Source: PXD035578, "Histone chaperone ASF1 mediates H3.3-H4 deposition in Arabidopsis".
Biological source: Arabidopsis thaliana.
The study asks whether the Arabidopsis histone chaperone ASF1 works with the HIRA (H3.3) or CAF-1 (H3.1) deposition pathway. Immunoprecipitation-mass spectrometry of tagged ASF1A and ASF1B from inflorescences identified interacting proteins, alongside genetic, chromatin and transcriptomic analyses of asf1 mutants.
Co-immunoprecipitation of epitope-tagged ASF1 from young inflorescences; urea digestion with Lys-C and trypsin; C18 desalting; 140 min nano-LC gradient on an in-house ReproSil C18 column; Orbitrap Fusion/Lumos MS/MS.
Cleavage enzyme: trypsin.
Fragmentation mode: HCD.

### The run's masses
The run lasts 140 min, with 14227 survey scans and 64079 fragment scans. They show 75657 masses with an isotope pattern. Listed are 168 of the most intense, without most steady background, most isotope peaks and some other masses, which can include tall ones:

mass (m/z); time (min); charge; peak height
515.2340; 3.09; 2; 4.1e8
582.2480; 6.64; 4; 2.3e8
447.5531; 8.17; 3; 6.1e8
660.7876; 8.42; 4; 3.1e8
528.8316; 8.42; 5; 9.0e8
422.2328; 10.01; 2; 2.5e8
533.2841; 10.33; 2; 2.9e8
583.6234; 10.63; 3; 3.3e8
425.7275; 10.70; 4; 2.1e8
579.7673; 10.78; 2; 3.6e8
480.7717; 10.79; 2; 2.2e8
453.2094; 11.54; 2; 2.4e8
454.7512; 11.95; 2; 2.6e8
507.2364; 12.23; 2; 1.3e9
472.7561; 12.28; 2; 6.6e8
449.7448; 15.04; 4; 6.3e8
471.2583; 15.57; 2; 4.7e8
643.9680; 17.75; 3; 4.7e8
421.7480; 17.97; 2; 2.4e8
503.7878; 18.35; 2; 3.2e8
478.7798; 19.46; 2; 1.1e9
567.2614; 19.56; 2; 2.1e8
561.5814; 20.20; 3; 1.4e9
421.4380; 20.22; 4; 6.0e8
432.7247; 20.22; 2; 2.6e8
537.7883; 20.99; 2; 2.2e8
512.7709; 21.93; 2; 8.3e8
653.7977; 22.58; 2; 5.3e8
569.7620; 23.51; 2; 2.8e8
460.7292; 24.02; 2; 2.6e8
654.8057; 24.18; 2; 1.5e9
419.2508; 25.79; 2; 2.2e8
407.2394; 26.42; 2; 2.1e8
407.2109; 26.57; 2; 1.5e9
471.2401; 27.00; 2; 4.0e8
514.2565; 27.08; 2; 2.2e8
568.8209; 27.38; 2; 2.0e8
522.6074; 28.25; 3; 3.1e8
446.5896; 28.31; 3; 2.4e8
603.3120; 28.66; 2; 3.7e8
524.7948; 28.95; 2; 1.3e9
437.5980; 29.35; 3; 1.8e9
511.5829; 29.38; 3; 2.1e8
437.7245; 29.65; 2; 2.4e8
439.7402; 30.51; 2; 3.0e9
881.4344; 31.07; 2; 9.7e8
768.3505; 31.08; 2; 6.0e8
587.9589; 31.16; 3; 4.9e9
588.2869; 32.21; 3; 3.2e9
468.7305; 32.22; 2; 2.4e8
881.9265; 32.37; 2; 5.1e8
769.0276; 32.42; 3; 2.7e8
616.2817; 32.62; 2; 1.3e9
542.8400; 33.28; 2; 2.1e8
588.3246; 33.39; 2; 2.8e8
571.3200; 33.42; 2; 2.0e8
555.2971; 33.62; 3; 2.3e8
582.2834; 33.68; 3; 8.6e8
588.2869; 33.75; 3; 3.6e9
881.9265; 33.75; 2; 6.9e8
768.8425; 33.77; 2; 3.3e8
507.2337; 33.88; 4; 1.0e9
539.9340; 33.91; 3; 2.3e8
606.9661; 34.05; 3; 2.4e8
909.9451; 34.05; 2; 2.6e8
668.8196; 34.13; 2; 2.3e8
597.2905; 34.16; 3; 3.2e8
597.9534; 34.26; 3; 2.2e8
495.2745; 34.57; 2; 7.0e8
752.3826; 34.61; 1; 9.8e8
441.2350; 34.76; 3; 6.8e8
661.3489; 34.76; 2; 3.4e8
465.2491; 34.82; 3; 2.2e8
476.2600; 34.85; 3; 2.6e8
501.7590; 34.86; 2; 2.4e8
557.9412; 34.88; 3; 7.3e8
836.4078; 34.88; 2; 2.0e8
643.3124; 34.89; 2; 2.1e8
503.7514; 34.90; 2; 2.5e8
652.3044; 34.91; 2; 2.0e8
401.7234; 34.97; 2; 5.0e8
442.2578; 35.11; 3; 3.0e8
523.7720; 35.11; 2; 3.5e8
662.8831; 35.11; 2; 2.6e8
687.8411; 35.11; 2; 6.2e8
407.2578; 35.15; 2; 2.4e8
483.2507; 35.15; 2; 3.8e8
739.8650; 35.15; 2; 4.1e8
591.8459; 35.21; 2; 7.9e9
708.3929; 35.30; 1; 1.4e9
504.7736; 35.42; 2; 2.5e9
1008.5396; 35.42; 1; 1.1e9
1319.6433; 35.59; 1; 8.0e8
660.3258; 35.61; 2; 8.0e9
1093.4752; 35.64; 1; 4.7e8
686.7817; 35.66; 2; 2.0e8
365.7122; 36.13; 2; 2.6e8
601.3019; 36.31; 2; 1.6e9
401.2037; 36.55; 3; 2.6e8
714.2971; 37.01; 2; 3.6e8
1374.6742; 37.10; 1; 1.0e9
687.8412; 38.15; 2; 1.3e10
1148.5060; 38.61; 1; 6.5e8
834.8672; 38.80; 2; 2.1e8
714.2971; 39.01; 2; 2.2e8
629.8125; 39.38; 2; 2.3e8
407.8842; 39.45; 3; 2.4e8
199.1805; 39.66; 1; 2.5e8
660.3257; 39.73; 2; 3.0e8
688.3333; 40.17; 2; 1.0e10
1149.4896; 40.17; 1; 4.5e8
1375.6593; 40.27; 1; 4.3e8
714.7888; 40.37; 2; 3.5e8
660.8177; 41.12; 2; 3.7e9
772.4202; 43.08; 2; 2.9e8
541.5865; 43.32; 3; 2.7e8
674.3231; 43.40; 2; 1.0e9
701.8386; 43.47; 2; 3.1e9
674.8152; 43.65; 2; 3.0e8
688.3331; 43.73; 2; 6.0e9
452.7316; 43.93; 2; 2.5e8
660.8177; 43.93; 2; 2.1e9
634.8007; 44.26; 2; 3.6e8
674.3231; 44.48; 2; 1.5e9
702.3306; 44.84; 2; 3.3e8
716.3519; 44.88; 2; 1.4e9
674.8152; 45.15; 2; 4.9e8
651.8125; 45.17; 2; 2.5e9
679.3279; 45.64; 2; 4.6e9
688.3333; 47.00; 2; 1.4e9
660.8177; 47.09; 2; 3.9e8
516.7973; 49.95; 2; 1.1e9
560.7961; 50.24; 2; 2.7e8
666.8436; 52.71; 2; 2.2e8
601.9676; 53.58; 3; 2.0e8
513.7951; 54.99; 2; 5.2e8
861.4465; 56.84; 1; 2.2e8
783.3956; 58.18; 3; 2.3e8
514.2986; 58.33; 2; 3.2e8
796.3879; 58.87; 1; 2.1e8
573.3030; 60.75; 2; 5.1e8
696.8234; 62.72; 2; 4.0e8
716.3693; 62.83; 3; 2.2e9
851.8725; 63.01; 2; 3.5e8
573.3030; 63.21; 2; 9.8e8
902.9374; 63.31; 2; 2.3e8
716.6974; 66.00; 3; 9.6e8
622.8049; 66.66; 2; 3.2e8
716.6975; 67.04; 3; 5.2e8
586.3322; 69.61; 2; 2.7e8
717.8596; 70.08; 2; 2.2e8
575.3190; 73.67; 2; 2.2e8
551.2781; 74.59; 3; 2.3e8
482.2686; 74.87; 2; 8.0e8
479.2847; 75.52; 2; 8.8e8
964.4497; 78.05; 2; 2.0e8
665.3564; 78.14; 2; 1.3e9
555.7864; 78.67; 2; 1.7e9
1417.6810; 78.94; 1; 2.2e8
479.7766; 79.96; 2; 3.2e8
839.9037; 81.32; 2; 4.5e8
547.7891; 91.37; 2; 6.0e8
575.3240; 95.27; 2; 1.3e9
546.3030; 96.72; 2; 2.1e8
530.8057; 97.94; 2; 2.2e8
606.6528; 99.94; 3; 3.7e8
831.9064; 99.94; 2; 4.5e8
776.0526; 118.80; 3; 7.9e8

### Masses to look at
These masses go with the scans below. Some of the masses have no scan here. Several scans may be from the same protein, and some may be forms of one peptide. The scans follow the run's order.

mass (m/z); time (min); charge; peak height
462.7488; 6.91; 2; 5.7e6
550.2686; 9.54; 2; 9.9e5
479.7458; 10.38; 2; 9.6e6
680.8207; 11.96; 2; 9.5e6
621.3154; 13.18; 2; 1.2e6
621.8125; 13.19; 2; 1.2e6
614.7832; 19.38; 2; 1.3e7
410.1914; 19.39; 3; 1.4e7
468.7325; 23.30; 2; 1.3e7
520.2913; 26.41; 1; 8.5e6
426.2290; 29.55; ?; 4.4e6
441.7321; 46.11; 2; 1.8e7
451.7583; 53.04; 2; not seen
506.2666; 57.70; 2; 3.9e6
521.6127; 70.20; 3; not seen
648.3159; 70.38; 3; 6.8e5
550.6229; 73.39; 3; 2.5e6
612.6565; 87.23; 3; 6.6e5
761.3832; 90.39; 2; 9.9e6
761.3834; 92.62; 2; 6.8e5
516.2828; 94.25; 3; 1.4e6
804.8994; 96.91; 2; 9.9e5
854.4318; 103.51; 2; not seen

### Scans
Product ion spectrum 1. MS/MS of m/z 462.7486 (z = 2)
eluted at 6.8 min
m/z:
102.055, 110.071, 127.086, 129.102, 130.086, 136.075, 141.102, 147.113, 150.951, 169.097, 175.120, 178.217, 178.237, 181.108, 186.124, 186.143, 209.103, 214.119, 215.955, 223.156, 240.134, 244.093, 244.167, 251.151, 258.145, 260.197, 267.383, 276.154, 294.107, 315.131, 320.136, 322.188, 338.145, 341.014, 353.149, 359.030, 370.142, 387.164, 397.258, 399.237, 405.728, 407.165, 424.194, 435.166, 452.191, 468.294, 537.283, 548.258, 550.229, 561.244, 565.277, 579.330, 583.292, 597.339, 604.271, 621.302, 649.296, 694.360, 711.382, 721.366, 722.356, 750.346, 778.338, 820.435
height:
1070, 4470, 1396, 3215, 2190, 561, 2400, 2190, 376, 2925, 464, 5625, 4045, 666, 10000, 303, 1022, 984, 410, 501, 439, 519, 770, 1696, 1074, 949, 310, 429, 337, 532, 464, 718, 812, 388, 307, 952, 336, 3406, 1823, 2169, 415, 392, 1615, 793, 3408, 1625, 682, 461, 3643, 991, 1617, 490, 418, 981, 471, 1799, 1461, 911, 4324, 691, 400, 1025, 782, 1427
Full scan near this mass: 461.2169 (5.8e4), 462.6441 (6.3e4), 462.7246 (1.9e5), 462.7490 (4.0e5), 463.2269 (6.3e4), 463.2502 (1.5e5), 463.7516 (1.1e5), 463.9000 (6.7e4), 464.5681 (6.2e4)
Ions assigned: 102.055 [E immonium], 110.071 [H immonium], 129.102 [y(1)-18], 130.086 [y(1)-17], 147.113 [y(1)], 186.124 [a(2)], 214.119 [b(2)], 260.197 [y(2)], 315.131 [internal-NEA], 320.136 [internal-EAH-18], 322.188 [internal-AHL], 338.145 [internal-EAH], 397.258 [y(3)], 405.728 [y(7)^2+], 452.191 [internal-NEAH], 468.294 [y(4)], 579.330 [y(5)-18], 597.339 [y(5)], 694.360 [y(6)-17], 711.382 [y(6)]
Call: NVNEAHLK (confidence 0.99)

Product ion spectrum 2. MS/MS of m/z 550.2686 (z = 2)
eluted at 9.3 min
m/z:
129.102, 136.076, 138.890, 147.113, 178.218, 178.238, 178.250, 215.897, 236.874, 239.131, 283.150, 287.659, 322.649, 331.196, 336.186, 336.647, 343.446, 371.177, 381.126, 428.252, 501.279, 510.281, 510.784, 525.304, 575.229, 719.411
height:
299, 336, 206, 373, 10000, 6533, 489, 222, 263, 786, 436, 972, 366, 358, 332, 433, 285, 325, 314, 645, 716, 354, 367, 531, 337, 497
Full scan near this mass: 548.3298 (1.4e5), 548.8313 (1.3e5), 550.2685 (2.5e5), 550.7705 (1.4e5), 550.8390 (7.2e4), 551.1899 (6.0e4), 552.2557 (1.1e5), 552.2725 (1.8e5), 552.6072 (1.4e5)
Ions assigned: 129.102 [y(1)-18], 147.113 [y(1)], 239.131 [b(5)-98^2+], 283.150 [b(3)-98], 287.659 [b(6)-98^2+], 331.196 [y(3)], 336.186 [b(7)-98^2+], 336.647 [b(6)^2+], 381.126 [b(3)], 428.252 [y(4)], 501.279 [precursor-98^2+], 525.304 [y(5)], 575.229 [b(5)], 719.411 [y(7)]
Call: GRS[+79.9663]PPPPPSK (confidence 0.95)

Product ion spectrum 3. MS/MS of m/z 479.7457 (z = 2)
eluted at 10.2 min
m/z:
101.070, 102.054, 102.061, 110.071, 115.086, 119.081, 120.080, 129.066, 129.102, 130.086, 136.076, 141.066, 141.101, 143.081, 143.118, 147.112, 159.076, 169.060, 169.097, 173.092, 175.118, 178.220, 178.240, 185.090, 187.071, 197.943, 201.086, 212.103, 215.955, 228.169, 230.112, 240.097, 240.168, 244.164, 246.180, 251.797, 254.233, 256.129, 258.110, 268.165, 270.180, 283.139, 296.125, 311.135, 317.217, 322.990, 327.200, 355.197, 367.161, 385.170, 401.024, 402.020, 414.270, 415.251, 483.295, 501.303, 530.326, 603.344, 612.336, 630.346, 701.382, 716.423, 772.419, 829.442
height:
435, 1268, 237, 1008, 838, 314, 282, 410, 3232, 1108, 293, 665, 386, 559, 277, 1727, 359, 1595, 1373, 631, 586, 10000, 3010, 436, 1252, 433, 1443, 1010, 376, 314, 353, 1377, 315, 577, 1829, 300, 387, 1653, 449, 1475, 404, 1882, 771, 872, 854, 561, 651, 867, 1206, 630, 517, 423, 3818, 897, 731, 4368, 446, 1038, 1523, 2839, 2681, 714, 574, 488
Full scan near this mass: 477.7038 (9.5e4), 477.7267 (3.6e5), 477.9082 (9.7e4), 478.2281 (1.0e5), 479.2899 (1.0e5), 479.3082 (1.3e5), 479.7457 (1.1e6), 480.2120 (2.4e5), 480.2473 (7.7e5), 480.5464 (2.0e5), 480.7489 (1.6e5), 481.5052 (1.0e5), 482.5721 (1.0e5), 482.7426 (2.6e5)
Ions assigned: 101.070 [internal-GA-28], 102.054 [a(1)], 115.086 [internal-AA-28], 129.066 [internal-GA], 129.102 [y(1)-18], 130.086 [y(1)-17], 141.101 [internal-PA-28], 143.081 [internal-AA], 147.112 [y(1)], 159.076 [a(2)], 169.060 [b(2)-18], 169.097 [internal-PA], 173.092 [internal-AE-28], 185.090 [internal-SP], 187.071 [b(2)], 201.086 [internal-AE], 228.169 [y(2)-18], 230.112 [a(3)], 240.097 [b(3)-18], 246.180 [y(2)], 256.129 [internal-SPA], 258.110 [b(3)], 268.165 [internal-PAV], 311.135 [b(4)-18], 317.217 [y(3)], 355.197 [internal-SPAV], 385.170 [internal-AESP], 414.270 [y(4)], 483.295 [y(5)-18], 501.303 [y(5)], 612.336 [y(6)-18], 630.346 [y(6)], 701.382 [y(7)], 772.419 [y(8)], 829.442 [y(9)]
Call: EGAAESPAVK (confidence 0.99)

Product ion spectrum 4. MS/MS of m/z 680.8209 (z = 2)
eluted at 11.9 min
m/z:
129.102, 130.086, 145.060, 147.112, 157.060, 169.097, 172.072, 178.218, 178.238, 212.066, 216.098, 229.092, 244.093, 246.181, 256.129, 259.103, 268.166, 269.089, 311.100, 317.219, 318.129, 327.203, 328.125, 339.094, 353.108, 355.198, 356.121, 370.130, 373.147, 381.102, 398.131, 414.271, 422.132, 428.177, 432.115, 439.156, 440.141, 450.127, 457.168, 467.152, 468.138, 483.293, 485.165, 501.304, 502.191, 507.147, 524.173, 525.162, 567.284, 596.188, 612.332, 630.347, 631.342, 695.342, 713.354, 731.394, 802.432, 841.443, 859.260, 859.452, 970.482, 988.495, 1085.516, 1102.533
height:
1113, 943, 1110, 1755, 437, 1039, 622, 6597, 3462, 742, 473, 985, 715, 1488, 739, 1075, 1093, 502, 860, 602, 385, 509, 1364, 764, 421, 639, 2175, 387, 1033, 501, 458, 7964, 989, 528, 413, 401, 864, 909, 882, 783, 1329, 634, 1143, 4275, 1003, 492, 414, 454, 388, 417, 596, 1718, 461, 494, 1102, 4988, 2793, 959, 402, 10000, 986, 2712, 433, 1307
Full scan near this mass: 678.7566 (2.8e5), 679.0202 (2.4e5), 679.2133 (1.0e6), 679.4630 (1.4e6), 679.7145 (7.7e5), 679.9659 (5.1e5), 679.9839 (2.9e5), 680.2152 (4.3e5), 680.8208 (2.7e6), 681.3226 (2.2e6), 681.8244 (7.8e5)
Ions assigned: 129.102 [y(1)-18], 130.086 [y(1)-17], 145.060 [b(2)], 147.112 [y(1)], 169.097 [internal-PA], 172.072 [internal-GN], 216.098 [internal-NE-28], 229.092 [internal-NN], 244.093 [internal-NE], 246.181 [y(2)], 256.129 [internal-SPA], 259.103 [b(3)], 268.166 [internal-PAV], 317.219 [y(3)], 318.129 [internal-TES], 355.198 [internal-SPAV], 356.121 [b(4)-17], 373.147 [b(4)], 414.271 [y(4)], 483.293 [y(5)-18], 485.165 [b(5)-17], 501.304 [y(5)], 502.191 [b(5)], 612.332 [y(6)-18], 630.347 [y(6)], 731.394 [y(7)], 802.432 [y(8)], 841.443 [y(9)-18], 859.452 [y(9)], 970.482 [y(10)-18], 988.495 [y(10)], 1085.516 [y(11)-17], 1102.533 [y(11)]
Call: SGNNEGATESPAVK (confidence 0.99)

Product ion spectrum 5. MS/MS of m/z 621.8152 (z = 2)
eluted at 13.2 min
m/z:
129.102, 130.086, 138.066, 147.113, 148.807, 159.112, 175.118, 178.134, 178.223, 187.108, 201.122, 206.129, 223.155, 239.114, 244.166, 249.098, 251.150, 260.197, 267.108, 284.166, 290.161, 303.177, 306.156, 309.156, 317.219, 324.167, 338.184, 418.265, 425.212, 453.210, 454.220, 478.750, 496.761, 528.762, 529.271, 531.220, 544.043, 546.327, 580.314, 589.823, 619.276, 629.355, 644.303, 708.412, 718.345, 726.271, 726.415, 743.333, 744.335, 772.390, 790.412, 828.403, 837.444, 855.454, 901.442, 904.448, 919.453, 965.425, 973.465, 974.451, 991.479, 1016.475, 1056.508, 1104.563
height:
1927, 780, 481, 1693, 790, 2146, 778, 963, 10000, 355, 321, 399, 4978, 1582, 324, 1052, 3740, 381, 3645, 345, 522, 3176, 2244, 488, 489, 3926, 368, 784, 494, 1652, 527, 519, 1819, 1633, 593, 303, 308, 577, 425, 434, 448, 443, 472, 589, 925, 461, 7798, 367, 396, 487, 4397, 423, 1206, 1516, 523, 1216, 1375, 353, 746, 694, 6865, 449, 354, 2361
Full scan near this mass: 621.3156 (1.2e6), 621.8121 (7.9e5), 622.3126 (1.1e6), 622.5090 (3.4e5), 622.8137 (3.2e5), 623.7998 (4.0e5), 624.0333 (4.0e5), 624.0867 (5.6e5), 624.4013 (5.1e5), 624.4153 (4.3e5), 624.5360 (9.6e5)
Ions assigned: 175.118 [y(1)], 223.155 [a(2)], 251.150 [b(2)], 303.177 [y(2)], 338.184 [b(3)], 425.212 [b(4)], 619.276 [y(5)], 718.345 [y(6)], 904.448 [y(8)], 973.465 [y(9)-18], 974.451 [y(9)-17], 991.479 [y(9)], 1104.563 [y(10)]
Call: HLSSVVSNDQR via the M+1 peak (confidence 0.98)
Probably mixed in: SVHEPM[+15.9949]QTGLK/2 at m/z 621.81, with 147.113 [y(1)], 187.108 [b(2)], 260.197 [y(2)], 317.219 [y(3)], 324.167 [b(3)], 418.265 [y(4)], 453.210 [b(4)], 546.327 [y(5)], 790.412 [y(7)], 919.453 [y(8)], 1056.508 [y(9)]

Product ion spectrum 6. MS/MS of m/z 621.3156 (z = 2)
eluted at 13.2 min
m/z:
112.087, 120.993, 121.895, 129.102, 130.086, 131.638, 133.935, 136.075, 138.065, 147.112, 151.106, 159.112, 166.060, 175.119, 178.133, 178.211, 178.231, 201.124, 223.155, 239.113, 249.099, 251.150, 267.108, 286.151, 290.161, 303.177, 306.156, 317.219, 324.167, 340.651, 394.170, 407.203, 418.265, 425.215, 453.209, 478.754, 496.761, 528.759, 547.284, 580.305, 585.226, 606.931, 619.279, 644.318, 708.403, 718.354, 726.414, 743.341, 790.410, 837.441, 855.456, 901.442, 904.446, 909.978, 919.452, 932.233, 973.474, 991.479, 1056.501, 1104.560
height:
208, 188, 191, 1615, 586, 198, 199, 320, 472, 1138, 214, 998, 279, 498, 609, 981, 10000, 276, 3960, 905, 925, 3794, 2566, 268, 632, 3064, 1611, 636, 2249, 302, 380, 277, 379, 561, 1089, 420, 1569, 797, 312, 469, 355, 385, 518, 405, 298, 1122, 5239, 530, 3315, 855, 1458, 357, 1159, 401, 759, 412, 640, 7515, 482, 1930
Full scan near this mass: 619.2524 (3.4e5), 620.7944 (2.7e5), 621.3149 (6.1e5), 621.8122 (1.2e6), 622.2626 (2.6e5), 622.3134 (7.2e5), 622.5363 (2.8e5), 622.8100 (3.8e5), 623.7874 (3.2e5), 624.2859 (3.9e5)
Ions assigned: 112.087 [R-17 immonium], 175.119 [y(1)], 223.155 [a(2)], 251.150 [b(2)], 286.151 [y(2)-17], 303.177 [y(2)], 407.203 [b(4)-18], 425.215 [b(4)], 619.279 [y(5)], 718.354 [y(6)], 904.446 [y(8)], 973.474 [y(9)-18], 991.479 [y(9)], 1104.560 [y(10)]
Call: HLSSVVSNDQR (confidence 0.99)

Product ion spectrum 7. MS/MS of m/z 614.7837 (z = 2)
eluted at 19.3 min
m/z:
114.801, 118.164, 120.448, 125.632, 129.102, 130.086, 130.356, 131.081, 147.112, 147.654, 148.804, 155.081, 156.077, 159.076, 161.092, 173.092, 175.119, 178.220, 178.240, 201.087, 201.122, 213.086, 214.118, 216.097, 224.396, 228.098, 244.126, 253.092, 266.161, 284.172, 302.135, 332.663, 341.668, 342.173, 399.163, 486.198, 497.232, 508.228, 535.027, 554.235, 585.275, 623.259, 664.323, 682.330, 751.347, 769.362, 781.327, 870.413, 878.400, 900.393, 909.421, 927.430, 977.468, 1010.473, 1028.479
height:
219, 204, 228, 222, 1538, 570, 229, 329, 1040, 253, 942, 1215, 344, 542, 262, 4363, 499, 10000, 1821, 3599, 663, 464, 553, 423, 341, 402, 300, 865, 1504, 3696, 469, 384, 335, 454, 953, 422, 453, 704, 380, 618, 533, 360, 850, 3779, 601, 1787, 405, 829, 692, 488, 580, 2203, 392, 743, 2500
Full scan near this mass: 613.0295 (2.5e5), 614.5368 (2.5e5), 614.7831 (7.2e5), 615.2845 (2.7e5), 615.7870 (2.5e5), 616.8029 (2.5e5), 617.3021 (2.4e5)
Ions assigned: 129.102 [y(1)-18], 130.086 [y(1)-17], 131.081 [internal-TG-28], 147.112 [y(1)], 159.076 [internal-TG], 173.092 [a(2)], 201.087 [b(2)], 253.092 [internal-DH], 266.161 [y(2)-18], 284.172 [y(2)], 302.135 [b(3)], 332.663 [y(5)-18^2+], 341.668 [y(5)^2+], 399.163 [internal-PWD], 486.198 [internal-SPWD], 585.275 [y(4)], 664.323 [y(5)-18], 682.330 [y(5)], 751.347 [y(6)-18], 769.362 [y(6)], 870.413 [y(7)], 909.421 [y(8)-18], 927.430 [y(8)], 1010.473 [y(9)-18], 1028.479 [y(9)]
Call: AETGTSPWDHK (confidence 0.99)

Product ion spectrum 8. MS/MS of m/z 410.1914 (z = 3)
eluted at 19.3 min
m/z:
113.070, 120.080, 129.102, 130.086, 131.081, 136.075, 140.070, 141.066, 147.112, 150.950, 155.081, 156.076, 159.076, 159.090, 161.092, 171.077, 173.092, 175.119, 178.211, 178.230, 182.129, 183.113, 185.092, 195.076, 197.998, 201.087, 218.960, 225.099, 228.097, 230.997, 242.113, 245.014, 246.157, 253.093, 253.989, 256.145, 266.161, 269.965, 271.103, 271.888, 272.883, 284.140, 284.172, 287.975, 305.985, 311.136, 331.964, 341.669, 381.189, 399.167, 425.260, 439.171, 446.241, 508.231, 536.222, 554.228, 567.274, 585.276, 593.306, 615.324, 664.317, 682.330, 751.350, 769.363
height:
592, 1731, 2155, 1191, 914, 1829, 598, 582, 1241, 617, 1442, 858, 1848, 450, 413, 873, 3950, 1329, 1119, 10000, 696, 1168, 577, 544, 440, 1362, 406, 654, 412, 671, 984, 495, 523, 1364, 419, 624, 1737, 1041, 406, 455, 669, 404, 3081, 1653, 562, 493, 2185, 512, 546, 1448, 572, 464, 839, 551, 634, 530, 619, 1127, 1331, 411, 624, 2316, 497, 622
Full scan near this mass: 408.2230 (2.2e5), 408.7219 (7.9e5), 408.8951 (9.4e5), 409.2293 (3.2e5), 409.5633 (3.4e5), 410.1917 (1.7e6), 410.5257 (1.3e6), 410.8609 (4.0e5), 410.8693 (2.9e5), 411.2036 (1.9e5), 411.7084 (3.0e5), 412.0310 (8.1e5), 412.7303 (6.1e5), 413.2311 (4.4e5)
The same neutral mass as scan 7, at another charge and at about the same time. Shared peaks include scan 7's b(2), y(1), y(2), y(4), y(5), y(5)^2+ and y(6).
Ions assigned: 129.102 [y(1)-18], 130.086 [y(1)-17], 147.112 [y(1)], 159.090 [W immonium], 173.092 [a(2)], 201.087 [b(2)], 266.161 [y(2)-18], 284.140 [y(4)-18^2+], 284.172 [y(2)], 341.669 [y(5)^2+], 381.189 [y(3)-18], 399.167 [internal-PWD], 439.171 [internal-WDH], 536.222 [internal-PWDH], 585.276 [y(4)], 664.317 [y(5)-18], 682.330 [y(5)], 751.350 [y(6)-18], 769.363 [y(6)]
Call: AETGTSPWDHK (confidence 0.99)

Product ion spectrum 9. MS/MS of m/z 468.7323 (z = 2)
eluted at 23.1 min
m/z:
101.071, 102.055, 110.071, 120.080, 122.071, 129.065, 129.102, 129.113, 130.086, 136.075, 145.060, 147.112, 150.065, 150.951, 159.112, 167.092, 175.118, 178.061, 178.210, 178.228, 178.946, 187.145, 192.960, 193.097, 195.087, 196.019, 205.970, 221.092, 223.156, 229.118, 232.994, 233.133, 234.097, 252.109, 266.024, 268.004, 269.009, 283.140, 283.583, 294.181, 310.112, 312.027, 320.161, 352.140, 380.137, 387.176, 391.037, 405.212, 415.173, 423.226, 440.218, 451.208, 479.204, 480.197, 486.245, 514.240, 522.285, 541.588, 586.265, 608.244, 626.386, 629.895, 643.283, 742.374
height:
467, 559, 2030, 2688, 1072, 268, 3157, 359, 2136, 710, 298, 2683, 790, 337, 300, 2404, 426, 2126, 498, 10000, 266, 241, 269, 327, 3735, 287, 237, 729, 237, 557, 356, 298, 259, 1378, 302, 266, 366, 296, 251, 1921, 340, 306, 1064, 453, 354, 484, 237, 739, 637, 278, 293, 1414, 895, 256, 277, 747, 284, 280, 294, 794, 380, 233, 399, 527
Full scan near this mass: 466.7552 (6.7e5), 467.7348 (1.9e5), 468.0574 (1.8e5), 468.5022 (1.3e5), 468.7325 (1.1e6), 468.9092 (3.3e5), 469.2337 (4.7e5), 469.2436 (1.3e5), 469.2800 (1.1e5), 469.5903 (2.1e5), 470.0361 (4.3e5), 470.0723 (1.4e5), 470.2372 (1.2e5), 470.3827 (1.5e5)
Ions assigned: 102.055 [E immonium], 110.071 [H immonium], 120.080 [F immonium], 129.102 [y(1)-18], 130.086 [y(1)-17], 136.075 [Y immonium], 147.112 [y(1)], 167.092 [a(2)], 193.097 [internal-GY-28], 195.087 [b(2)], 221.092 [internal-GY], 229.118 [internal-VE], 234.097 [b(3)-18], 252.109 [b(3)], 294.181 [y(2)], 320.161 [internal-GYV], 387.176 [a(4)], 405.212 [y(3)-18], 415.173 [b(4)], 423.226 [y(3)], 440.218 [y(7)^2+], 486.245 [a(5)], 514.240 [b(5)], 522.285 [y(4)], 643.283 [b(6)], 742.374 [y(6)]
Call: GHGYVEFK (confidence 0.99)

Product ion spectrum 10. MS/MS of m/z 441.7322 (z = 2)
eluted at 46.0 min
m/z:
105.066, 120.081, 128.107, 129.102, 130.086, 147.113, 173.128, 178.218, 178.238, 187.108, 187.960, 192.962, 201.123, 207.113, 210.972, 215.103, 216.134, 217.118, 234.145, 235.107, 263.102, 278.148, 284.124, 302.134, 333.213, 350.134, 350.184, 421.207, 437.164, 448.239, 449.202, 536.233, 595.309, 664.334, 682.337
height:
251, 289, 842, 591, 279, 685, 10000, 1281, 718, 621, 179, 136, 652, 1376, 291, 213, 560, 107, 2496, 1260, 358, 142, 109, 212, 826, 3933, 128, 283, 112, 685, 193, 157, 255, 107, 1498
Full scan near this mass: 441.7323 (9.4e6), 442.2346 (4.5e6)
Ions assigned: 120.081 [F immonium], 129.102 [y(1)-18], 130.086 [y(1)-17], 147.113 [y(1)], 173.128 [a(2)], 187.108 [internal-VS], 201.123 [b(2)], 207.113 [internal-SF-28], 215.103 [internal-DV], 216.134 [y(2)-18], 217.118 [y(2)-17], 234.145 [y(2)], 235.107 [internal-SF], 263.102 [internal-FD], 284.124 [internal-DVS-18], 302.134 [internal-DVS], 333.213 [y(3)], 350.134 [internal-SFD], 448.239 [y(4)], 449.202 [internal-SFDV], 595.309 [y(5)], 664.334 [y(6)-18], 682.337 [y(6)]
Call: SISFDVSK (confidence 0.99)

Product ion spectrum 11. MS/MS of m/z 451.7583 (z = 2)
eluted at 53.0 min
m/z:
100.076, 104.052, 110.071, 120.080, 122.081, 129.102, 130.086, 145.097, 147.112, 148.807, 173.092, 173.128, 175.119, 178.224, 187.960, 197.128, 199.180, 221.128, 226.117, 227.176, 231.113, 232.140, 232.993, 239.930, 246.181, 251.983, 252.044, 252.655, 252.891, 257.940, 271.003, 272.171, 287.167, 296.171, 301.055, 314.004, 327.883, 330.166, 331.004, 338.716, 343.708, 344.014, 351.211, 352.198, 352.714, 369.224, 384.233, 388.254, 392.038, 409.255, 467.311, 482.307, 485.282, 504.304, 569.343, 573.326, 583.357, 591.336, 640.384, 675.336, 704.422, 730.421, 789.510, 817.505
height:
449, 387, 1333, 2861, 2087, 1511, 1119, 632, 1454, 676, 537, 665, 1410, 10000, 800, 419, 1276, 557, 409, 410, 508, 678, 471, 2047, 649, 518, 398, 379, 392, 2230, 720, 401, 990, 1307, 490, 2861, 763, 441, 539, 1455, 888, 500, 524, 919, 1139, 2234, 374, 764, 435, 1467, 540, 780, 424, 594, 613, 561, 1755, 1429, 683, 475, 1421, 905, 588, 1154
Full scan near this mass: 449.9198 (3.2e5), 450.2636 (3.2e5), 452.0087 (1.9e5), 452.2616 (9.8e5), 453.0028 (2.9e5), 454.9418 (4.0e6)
Ions assigned: 120.080 [F immonium], 145.097 [a(2)], 173.092 [b(2)], 175.119 [y(1)], 272.171 [y(2)], 351.211 [y(3)-18], 352.198 [y(3)-17], 369.224 [y(3)], 482.307 [y(4)], 583.357 [y(5)], 730.421 [y(6)]
Call: ATFTLPPR (confidence 0.99)
Probably mixed in: RPIHSILIANNGMAAVK/4 at m/z 452.01, with 147.112 [y(1)], 246.181 [y(2)], 388.254 [y(4)], 504.304 [b(4)], 591.336 [b(5)], 704.422 [b(6)], 817.505 [b(7)]

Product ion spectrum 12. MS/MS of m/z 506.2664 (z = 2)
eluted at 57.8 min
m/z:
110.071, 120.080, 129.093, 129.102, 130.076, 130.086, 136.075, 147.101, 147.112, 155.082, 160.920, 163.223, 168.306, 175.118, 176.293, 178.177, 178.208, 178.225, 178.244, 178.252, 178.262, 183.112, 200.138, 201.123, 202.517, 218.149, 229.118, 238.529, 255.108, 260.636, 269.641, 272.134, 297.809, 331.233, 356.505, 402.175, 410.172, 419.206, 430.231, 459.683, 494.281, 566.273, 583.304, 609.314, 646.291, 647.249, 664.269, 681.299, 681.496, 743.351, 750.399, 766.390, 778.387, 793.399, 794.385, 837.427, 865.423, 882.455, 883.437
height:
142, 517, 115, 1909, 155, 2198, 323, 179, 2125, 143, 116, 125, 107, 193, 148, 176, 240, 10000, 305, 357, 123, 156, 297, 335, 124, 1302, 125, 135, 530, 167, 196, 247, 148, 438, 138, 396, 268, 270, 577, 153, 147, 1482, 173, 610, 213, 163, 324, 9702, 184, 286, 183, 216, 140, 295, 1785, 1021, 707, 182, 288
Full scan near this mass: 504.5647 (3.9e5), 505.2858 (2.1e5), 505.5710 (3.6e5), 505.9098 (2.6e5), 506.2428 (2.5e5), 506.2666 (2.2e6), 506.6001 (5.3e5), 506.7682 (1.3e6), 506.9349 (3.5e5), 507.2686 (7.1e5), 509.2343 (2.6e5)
Ions assigned: 120.080 [F immonium], 129.102 [y(1)-18], 130.086 [y(1)-17], 147.112 [y(1)], 200.138 [y(2)-18], 201.123 [y(2)-17], 218.149 [y(2)], 229.118 [internal-DI], 255.108 [b(2)-17], 272.134 [b(2)], 331.233 [y(3)], 402.175 [b(3)-17], 410.172 [internal-FFD], 419.206 [b(3)], 566.273 [b(4)], 664.269 [b(5)-17], 681.299 [b(5)], 766.390 [a(6)], 794.385 [b(6)], 837.427 [a(7)], 865.423 [b(7)]
Call: DRFFDIAK (confidence 0.99)

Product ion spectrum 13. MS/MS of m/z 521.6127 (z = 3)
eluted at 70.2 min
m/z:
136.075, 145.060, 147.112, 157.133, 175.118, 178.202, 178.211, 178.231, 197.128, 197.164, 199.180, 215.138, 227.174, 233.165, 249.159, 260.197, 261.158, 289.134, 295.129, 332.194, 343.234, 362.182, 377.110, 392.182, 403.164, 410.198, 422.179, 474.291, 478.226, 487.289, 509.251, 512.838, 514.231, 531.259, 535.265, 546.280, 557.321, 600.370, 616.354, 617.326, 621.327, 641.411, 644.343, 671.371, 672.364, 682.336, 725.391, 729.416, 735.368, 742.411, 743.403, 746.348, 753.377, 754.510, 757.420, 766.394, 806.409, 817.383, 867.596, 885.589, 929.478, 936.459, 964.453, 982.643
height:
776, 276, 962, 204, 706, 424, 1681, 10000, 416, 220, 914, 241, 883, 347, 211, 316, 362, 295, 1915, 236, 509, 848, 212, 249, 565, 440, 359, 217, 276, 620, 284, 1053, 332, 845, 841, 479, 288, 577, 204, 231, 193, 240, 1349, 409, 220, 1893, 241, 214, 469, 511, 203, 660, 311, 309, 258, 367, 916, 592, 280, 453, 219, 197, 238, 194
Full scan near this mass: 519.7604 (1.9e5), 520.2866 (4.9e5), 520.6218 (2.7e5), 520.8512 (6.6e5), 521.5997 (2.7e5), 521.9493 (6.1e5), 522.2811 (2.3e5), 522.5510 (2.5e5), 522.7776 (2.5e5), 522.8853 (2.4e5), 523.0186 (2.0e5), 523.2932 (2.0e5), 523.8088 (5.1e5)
Ions assigned: 147.112 [y(1)], 260.197 [y(2)], 289.134 [b(2)], 474.291 [y(4)], 514.231 [b(4)-17], 531.259 [b(4)], 621.327 [y(5)], 644.343 [b(5)], 671.371 [y(6)-64], 735.368 [y(6)], 742.411 [y(7)-64], 757.420 [b(6)], 806.409 [y(7)]
Call: KC[+57.0215]ELLLANM[+15.9949]DVLK (confidence 0.90)

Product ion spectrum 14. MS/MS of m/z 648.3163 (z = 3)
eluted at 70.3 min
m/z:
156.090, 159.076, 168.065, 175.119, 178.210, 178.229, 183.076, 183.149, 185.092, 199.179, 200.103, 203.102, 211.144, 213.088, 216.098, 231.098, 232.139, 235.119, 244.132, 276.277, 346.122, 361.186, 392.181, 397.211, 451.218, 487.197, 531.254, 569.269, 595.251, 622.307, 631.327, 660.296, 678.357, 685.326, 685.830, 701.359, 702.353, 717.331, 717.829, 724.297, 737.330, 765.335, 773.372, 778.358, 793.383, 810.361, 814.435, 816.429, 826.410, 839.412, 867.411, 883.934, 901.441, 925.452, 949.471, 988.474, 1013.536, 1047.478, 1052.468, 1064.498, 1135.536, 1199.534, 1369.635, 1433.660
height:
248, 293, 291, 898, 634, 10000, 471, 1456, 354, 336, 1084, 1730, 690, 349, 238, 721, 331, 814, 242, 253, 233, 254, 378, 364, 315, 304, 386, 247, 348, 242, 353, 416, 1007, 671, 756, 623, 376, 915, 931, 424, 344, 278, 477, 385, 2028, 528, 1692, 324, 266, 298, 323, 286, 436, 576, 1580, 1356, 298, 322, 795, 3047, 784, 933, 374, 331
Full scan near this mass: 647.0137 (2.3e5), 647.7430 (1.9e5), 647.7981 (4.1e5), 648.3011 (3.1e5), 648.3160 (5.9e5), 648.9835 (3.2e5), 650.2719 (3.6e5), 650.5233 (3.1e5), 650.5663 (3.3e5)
Ions assigned: 175.119 [y(1)], 183.149 [a(2)], 211.144 [b(2)], 232.139 [y(2)], 361.186 [y(3)], 531.254 [y(5)-64], 595.251 [y(5)], 660.296 [y(11)-17^2+], 685.326 [y(12)-64^2+], 685.830 [y(12)-64^2+ M+1], 717.331 [y(12)^2+], 717.829 [y(12)^2+ M+1], 724.297 [y(6)], 778.358 [y(14)-64^2+], 810.361 [y(14)^2+], 901.441 [y(8)-64], 988.474 [y(9)-64], 1052.468 [y(9)], 1135.536 [y(10)-64], 1199.534 [y(10)], 1433.660 [y(12)]
Call: IPIGEPHFSQLESM[+15.9949]EGR (confidence 0.99)
Probably mixed in: TEDGVDNLFER/2 at m/z 647.80, with 231.098 [b(2)], 346.122 [b(3)], 678.357 [y(5)], 793.383 [y(6)], 949.471 [y(8)], 1064.498 [y(9)]

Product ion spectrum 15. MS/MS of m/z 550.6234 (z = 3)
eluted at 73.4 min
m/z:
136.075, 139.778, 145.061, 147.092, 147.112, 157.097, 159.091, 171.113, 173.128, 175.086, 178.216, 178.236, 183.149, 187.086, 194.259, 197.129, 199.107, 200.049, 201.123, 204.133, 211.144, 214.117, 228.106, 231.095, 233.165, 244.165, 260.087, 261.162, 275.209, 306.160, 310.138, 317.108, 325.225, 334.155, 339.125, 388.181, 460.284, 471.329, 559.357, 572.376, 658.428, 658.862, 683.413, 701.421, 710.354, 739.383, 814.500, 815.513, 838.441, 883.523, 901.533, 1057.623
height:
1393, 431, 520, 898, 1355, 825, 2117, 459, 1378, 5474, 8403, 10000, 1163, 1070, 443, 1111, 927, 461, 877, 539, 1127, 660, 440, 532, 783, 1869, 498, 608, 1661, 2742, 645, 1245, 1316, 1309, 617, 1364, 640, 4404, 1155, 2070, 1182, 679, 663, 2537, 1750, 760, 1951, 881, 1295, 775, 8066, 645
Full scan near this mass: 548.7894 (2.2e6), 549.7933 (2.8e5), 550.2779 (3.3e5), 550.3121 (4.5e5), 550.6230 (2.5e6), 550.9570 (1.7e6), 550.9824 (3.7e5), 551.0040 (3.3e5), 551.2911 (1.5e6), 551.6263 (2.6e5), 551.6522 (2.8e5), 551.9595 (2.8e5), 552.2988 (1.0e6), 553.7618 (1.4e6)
Ions assigned: 147.112 [y(1)], 159.091 [W immonium], 260.087 [internal-GSD], 275.209 [y(2)], 306.160 [a(2)], 317.108 [internal-GSDG], 325.225 [internal-PVK], 334.155 [b(2)], 471.329 [y(4)], 572.376 [y(5)], 658.862 [y(13)^2+], 683.413 [y(6)-18], 701.421 [y(6)], 814.500 [y(7)], 883.523 [y(8)-18], 901.533 [y(8)], 1057.623 [y(10)]
Call: FWGSDGVSLETPVKK (confidence 0.99)

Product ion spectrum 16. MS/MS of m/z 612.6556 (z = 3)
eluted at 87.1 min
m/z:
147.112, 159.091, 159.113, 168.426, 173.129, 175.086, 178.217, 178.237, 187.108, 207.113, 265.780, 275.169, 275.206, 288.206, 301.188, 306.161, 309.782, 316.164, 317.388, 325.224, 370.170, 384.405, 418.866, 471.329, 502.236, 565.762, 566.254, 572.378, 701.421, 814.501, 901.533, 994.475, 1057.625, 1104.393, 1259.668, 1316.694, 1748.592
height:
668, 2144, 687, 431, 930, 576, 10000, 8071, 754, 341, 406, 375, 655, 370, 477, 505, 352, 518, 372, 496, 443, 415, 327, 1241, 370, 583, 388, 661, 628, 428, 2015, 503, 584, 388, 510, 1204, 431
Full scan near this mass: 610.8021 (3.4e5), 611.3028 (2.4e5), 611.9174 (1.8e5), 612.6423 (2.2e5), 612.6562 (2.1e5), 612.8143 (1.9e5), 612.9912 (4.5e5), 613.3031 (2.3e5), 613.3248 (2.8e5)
Relative to scan 15, the neutral mass is about 186.10 Da heavier. The peaks in common include that scan's y(1), y(2), y(4), y(5), y(6), y(7), y(8) and y(10).
Ions assigned: 147.112 [y(1)], 159.091 [W immonium], 159.113 [a(2)], 187.108 [b(2)], 275.206 [y(2)], 316.164 [b(3)-18], 325.224 [internal-PVK], 471.329 [y(4)], 502.236 [b(4)-18], 572.378 [y(5)], 701.421 [y(6)], 814.501 [y(7)], 901.533 [y(8)], 1057.625 [y(10)], 1259.668 [y(12)], 1316.694 [y(13)]
Call: VSFWGSDGVSLETPVKK (confidence 0.99)

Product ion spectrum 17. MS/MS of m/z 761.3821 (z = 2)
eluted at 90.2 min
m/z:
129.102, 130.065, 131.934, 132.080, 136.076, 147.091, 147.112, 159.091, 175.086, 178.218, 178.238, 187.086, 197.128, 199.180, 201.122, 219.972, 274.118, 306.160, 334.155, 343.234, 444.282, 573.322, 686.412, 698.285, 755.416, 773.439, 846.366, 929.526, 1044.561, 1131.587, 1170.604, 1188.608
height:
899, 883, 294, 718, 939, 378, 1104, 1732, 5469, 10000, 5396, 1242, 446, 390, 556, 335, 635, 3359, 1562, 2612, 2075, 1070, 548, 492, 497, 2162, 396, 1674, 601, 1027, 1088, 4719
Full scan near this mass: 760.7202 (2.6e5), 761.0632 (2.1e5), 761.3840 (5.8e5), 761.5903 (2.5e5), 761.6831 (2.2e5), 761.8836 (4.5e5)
Compared with scan 15, this peptide measures about 128.10 Da lighter. Shared peaks include scan 15's b(2) and y(1). Moved by the same mass: scan 15's y(4) to 343.234 (y(3) here), y(5) to 444.282 (y(4) here), y(6) to 573.322 (y(5) here), y(7) to 686.412 (y(6) here), y(8) to 773.439 (y(7) here).
Ions assigned: 129.102 [y(1)-18], 147.112 [y(1)], 159.091 [W immonium], 197.128 [internal-PV], 201.122 [internal-SL], 306.160 [a(2)], 334.155 [b(2)], 343.234 [y(3)], 444.282 [y(4)], 573.322 [y(5)], 686.412 [y(6)], 773.439 [y(7)], 929.526 [y(9)], 1044.561 [y(10)], 1131.587 [y(11)], 1170.604 [y(12)-18], 1188.608 [y(12)]
Call: FWGSDGVSLETPVK (confidence 0.99)

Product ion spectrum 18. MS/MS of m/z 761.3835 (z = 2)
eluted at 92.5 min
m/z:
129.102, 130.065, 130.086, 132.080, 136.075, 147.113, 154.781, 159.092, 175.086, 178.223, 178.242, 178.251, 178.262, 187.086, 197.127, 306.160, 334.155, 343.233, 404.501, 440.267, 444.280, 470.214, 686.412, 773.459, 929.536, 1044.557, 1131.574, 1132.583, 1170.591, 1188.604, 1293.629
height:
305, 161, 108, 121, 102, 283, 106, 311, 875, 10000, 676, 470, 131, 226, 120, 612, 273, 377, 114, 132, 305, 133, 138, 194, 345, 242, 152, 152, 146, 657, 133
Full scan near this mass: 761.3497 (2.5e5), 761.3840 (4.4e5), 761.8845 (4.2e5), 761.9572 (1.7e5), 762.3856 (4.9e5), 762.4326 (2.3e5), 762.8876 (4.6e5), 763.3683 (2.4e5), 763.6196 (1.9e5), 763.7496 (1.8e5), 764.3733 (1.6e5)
The same precursor as scan 17, but 2 min later. The peaks in common include that scan's y(1), y(3), y(4), y(6), y(9), y(10), y(11) and y(12).
Ions assigned: 129.102 [y(1)-18], 130.086 [y(1)-17], 147.113 [y(1)], 159.092 [W immonium], 306.160 [a(2)], 334.155 [b(2)], 343.233 [y(3)], 444.280 [y(4)], 686.412 [y(6)], 929.536 [y(9)], 1044.557 [y(10)], 1131.574 [y(11)], 1132.583 [y(11) M+1], 1170.591 [y(12)-18], 1188.604 [y(12)]
Call: FWGSDGVSLETPVK (confidence 0.99)

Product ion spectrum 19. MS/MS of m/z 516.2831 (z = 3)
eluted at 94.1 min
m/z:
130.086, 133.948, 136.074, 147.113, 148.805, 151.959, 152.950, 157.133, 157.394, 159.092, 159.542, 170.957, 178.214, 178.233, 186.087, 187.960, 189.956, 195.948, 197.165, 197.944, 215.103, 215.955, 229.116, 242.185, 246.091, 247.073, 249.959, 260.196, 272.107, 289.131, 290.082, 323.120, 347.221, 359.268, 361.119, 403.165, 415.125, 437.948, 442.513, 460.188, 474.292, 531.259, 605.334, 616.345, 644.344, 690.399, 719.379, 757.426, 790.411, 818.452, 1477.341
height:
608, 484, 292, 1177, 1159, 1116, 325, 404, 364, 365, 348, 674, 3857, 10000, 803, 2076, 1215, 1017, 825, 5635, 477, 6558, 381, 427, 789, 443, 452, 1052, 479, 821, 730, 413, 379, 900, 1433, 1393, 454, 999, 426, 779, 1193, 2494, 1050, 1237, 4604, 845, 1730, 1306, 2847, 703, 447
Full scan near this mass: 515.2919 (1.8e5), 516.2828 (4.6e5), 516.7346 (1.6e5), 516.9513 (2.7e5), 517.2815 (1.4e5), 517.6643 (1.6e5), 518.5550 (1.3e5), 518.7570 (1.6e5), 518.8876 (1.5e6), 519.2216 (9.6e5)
Relative to scan 13, this peptide measures about 15.99 Da lighter. Shared peaks include scan 13's b(2), b(4), b(5), b(6), y(1), y(2) and y(4). Moved by the same mass: scan 13's y(5) to 605.334, y(6) to 719.379, y(7) to 790.411.
Ions assigned: 130.086 [y(1)-17], 147.113 [y(1)], 242.185 [y(2)-18], 260.196 [y(2)], 272.107 [b(2)-17], 289.131 [b(2)], 359.268 [y(3)], 361.119 [internal-NMD], 403.165 [internal-C[+57.0215]EL], 460.188 [internal-NMDV], 474.292 [y(4)], 531.259 [b(4)], 605.334 [y(5)], 616.345 [a(5)], 644.344 [b(5)], 719.379 [y(6)], 757.426 [b(6)], 790.411 [y(7)]
Call: KC[+57.0215]ELLLANMDVLK (confidence 0.99)

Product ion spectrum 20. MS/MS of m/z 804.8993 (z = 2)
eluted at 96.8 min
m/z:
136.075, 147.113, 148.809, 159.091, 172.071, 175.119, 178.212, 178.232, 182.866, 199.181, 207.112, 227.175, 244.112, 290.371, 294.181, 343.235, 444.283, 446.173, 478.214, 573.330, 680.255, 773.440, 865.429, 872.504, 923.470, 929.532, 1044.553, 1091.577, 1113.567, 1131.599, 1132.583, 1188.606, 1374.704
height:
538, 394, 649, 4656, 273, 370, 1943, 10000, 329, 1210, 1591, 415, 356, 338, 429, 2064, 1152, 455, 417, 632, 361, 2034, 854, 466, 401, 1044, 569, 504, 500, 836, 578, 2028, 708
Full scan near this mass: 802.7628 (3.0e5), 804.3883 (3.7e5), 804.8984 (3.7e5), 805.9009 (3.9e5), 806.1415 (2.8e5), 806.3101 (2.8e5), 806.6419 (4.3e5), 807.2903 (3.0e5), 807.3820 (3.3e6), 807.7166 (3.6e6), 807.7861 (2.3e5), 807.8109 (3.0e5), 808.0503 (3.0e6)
Against scan 18, this peptide measures about 87.03 Da heavier. Recurring here: scan 18's y(1), y(3), y(4), y(9), y(10), y(11) and y(12). Moved by the same mass: that scan's y(6) to 773.440 (y(7) here).
Ions assigned: 147.113 [y(1)], 159.091 [W immonium], 207.112 [a(2)], 343.235 [y(3)], 444.283 [y(4)], 478.214 [b(4)], 573.330 [y(5)], 680.255 [b(6)], 773.440 [y(7)], 872.504 [y(8)], 929.532 [y(9)], 1044.553 [y(10)], 1113.567 [y(11)-18], 1131.599 [y(11)], 1188.606 [y(12)], 1374.704 [y(13)]
Call: SFWGSDGVSLETPVK (confidence 0.99)

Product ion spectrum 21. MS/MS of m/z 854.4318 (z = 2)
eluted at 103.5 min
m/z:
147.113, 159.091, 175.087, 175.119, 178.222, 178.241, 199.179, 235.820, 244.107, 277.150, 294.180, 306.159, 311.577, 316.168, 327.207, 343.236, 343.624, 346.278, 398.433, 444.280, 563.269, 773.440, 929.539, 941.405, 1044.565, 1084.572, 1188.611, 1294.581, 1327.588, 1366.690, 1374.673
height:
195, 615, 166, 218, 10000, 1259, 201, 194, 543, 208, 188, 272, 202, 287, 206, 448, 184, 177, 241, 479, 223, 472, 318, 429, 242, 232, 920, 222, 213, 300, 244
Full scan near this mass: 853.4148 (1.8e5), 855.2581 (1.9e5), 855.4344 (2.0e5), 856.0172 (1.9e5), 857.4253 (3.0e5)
Against scan 20, the neutral mass is about 99.06 Da heavier. The peaks in common include that scan's y(1), y(3), y(4), y(7), y(9), y(10) and y(12).
Ions assigned: 147.113 [y(1)], 159.091 [W immonium], 316.168 [b(3)-18], 343.236 [y(3)], 444.280 [y(4)], 773.440 [y(7)], 929.539 [y(9)], 1044.565 [y(10)], 1188.611 [y(12)], 1374.673 [y(13)]
Call: VSFWGSDGVSLETPVK (confidence 0.99)

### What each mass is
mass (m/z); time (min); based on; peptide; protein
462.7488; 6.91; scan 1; NVNEAHLK; SR45
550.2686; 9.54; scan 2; GRS[+79.9663]PPPPPSK; SR45
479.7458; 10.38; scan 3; EGAAESPAVK; STKL1 (or a close relative)
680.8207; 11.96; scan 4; SGNNEGATESPAVK; STKL1
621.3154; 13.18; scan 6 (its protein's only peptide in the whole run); HLSSVVSNDQR; DPB3-1 (rests on one peptide)
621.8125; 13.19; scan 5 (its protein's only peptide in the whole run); HLSSVVSNDQR via the M+1 peak; DPB3-1 (rests on one peptide)
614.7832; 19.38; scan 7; AETGTSPWDHK; STKL1 (or a close relative)
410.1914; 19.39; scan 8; AETGTSPWDHK; STKL1 (or a close relative)
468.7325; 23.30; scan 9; GHGYVEFK; SR45
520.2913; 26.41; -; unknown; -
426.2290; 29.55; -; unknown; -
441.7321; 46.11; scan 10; SISFDVSK; STKL1 (or a close relative)
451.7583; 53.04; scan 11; ATFTLPPR; SR45
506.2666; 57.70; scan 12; DRFFDIAK; STKL1
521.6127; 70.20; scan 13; KC[+57.0215]ELLLANM[+15.9949]DVLK; STKL1
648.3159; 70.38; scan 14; IPIGEPHFSQLESM[+15.9949]EGR; GYF domain-containing protein (F4I983)
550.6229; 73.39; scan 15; FWGSDGVSLETPVKK; STKL1
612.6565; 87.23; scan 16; VSFWGSDGVSLETPVKK; STKL1
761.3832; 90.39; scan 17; FWGSDGVSLETPVK; STKL1
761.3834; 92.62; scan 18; FWGSDGVSLETPVK; STKL1
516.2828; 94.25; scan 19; KC[+57.0215]ELLLANMDVLK; STKL1
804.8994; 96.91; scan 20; SFWGSDGVSLETPVK; STKL1
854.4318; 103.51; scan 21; VSFWGSDGVSLETPVK; STKL1

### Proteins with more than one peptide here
- Scans 1, 2, 9 and 11: 4 peptides of Serine/arginine-rich splicing factor SR45 (SR45, Q9SEE9). These scans cover residues 75-84, 108-115, 140-147 and 171-178 of its 414 residues.
- Scans 3, 4, 7, 8, 10, 12, 13, 15, 16, 17, 18, 19, 20 and 21: 11 peptides of Transcription factor STKL1 (STKL1, Q8LG05). These scans cover residues 72-81, 96-109, 161-179, 181-188, 224-240 and 323-335 of its 345 residues. 3 of the peptides could also come from a close relative.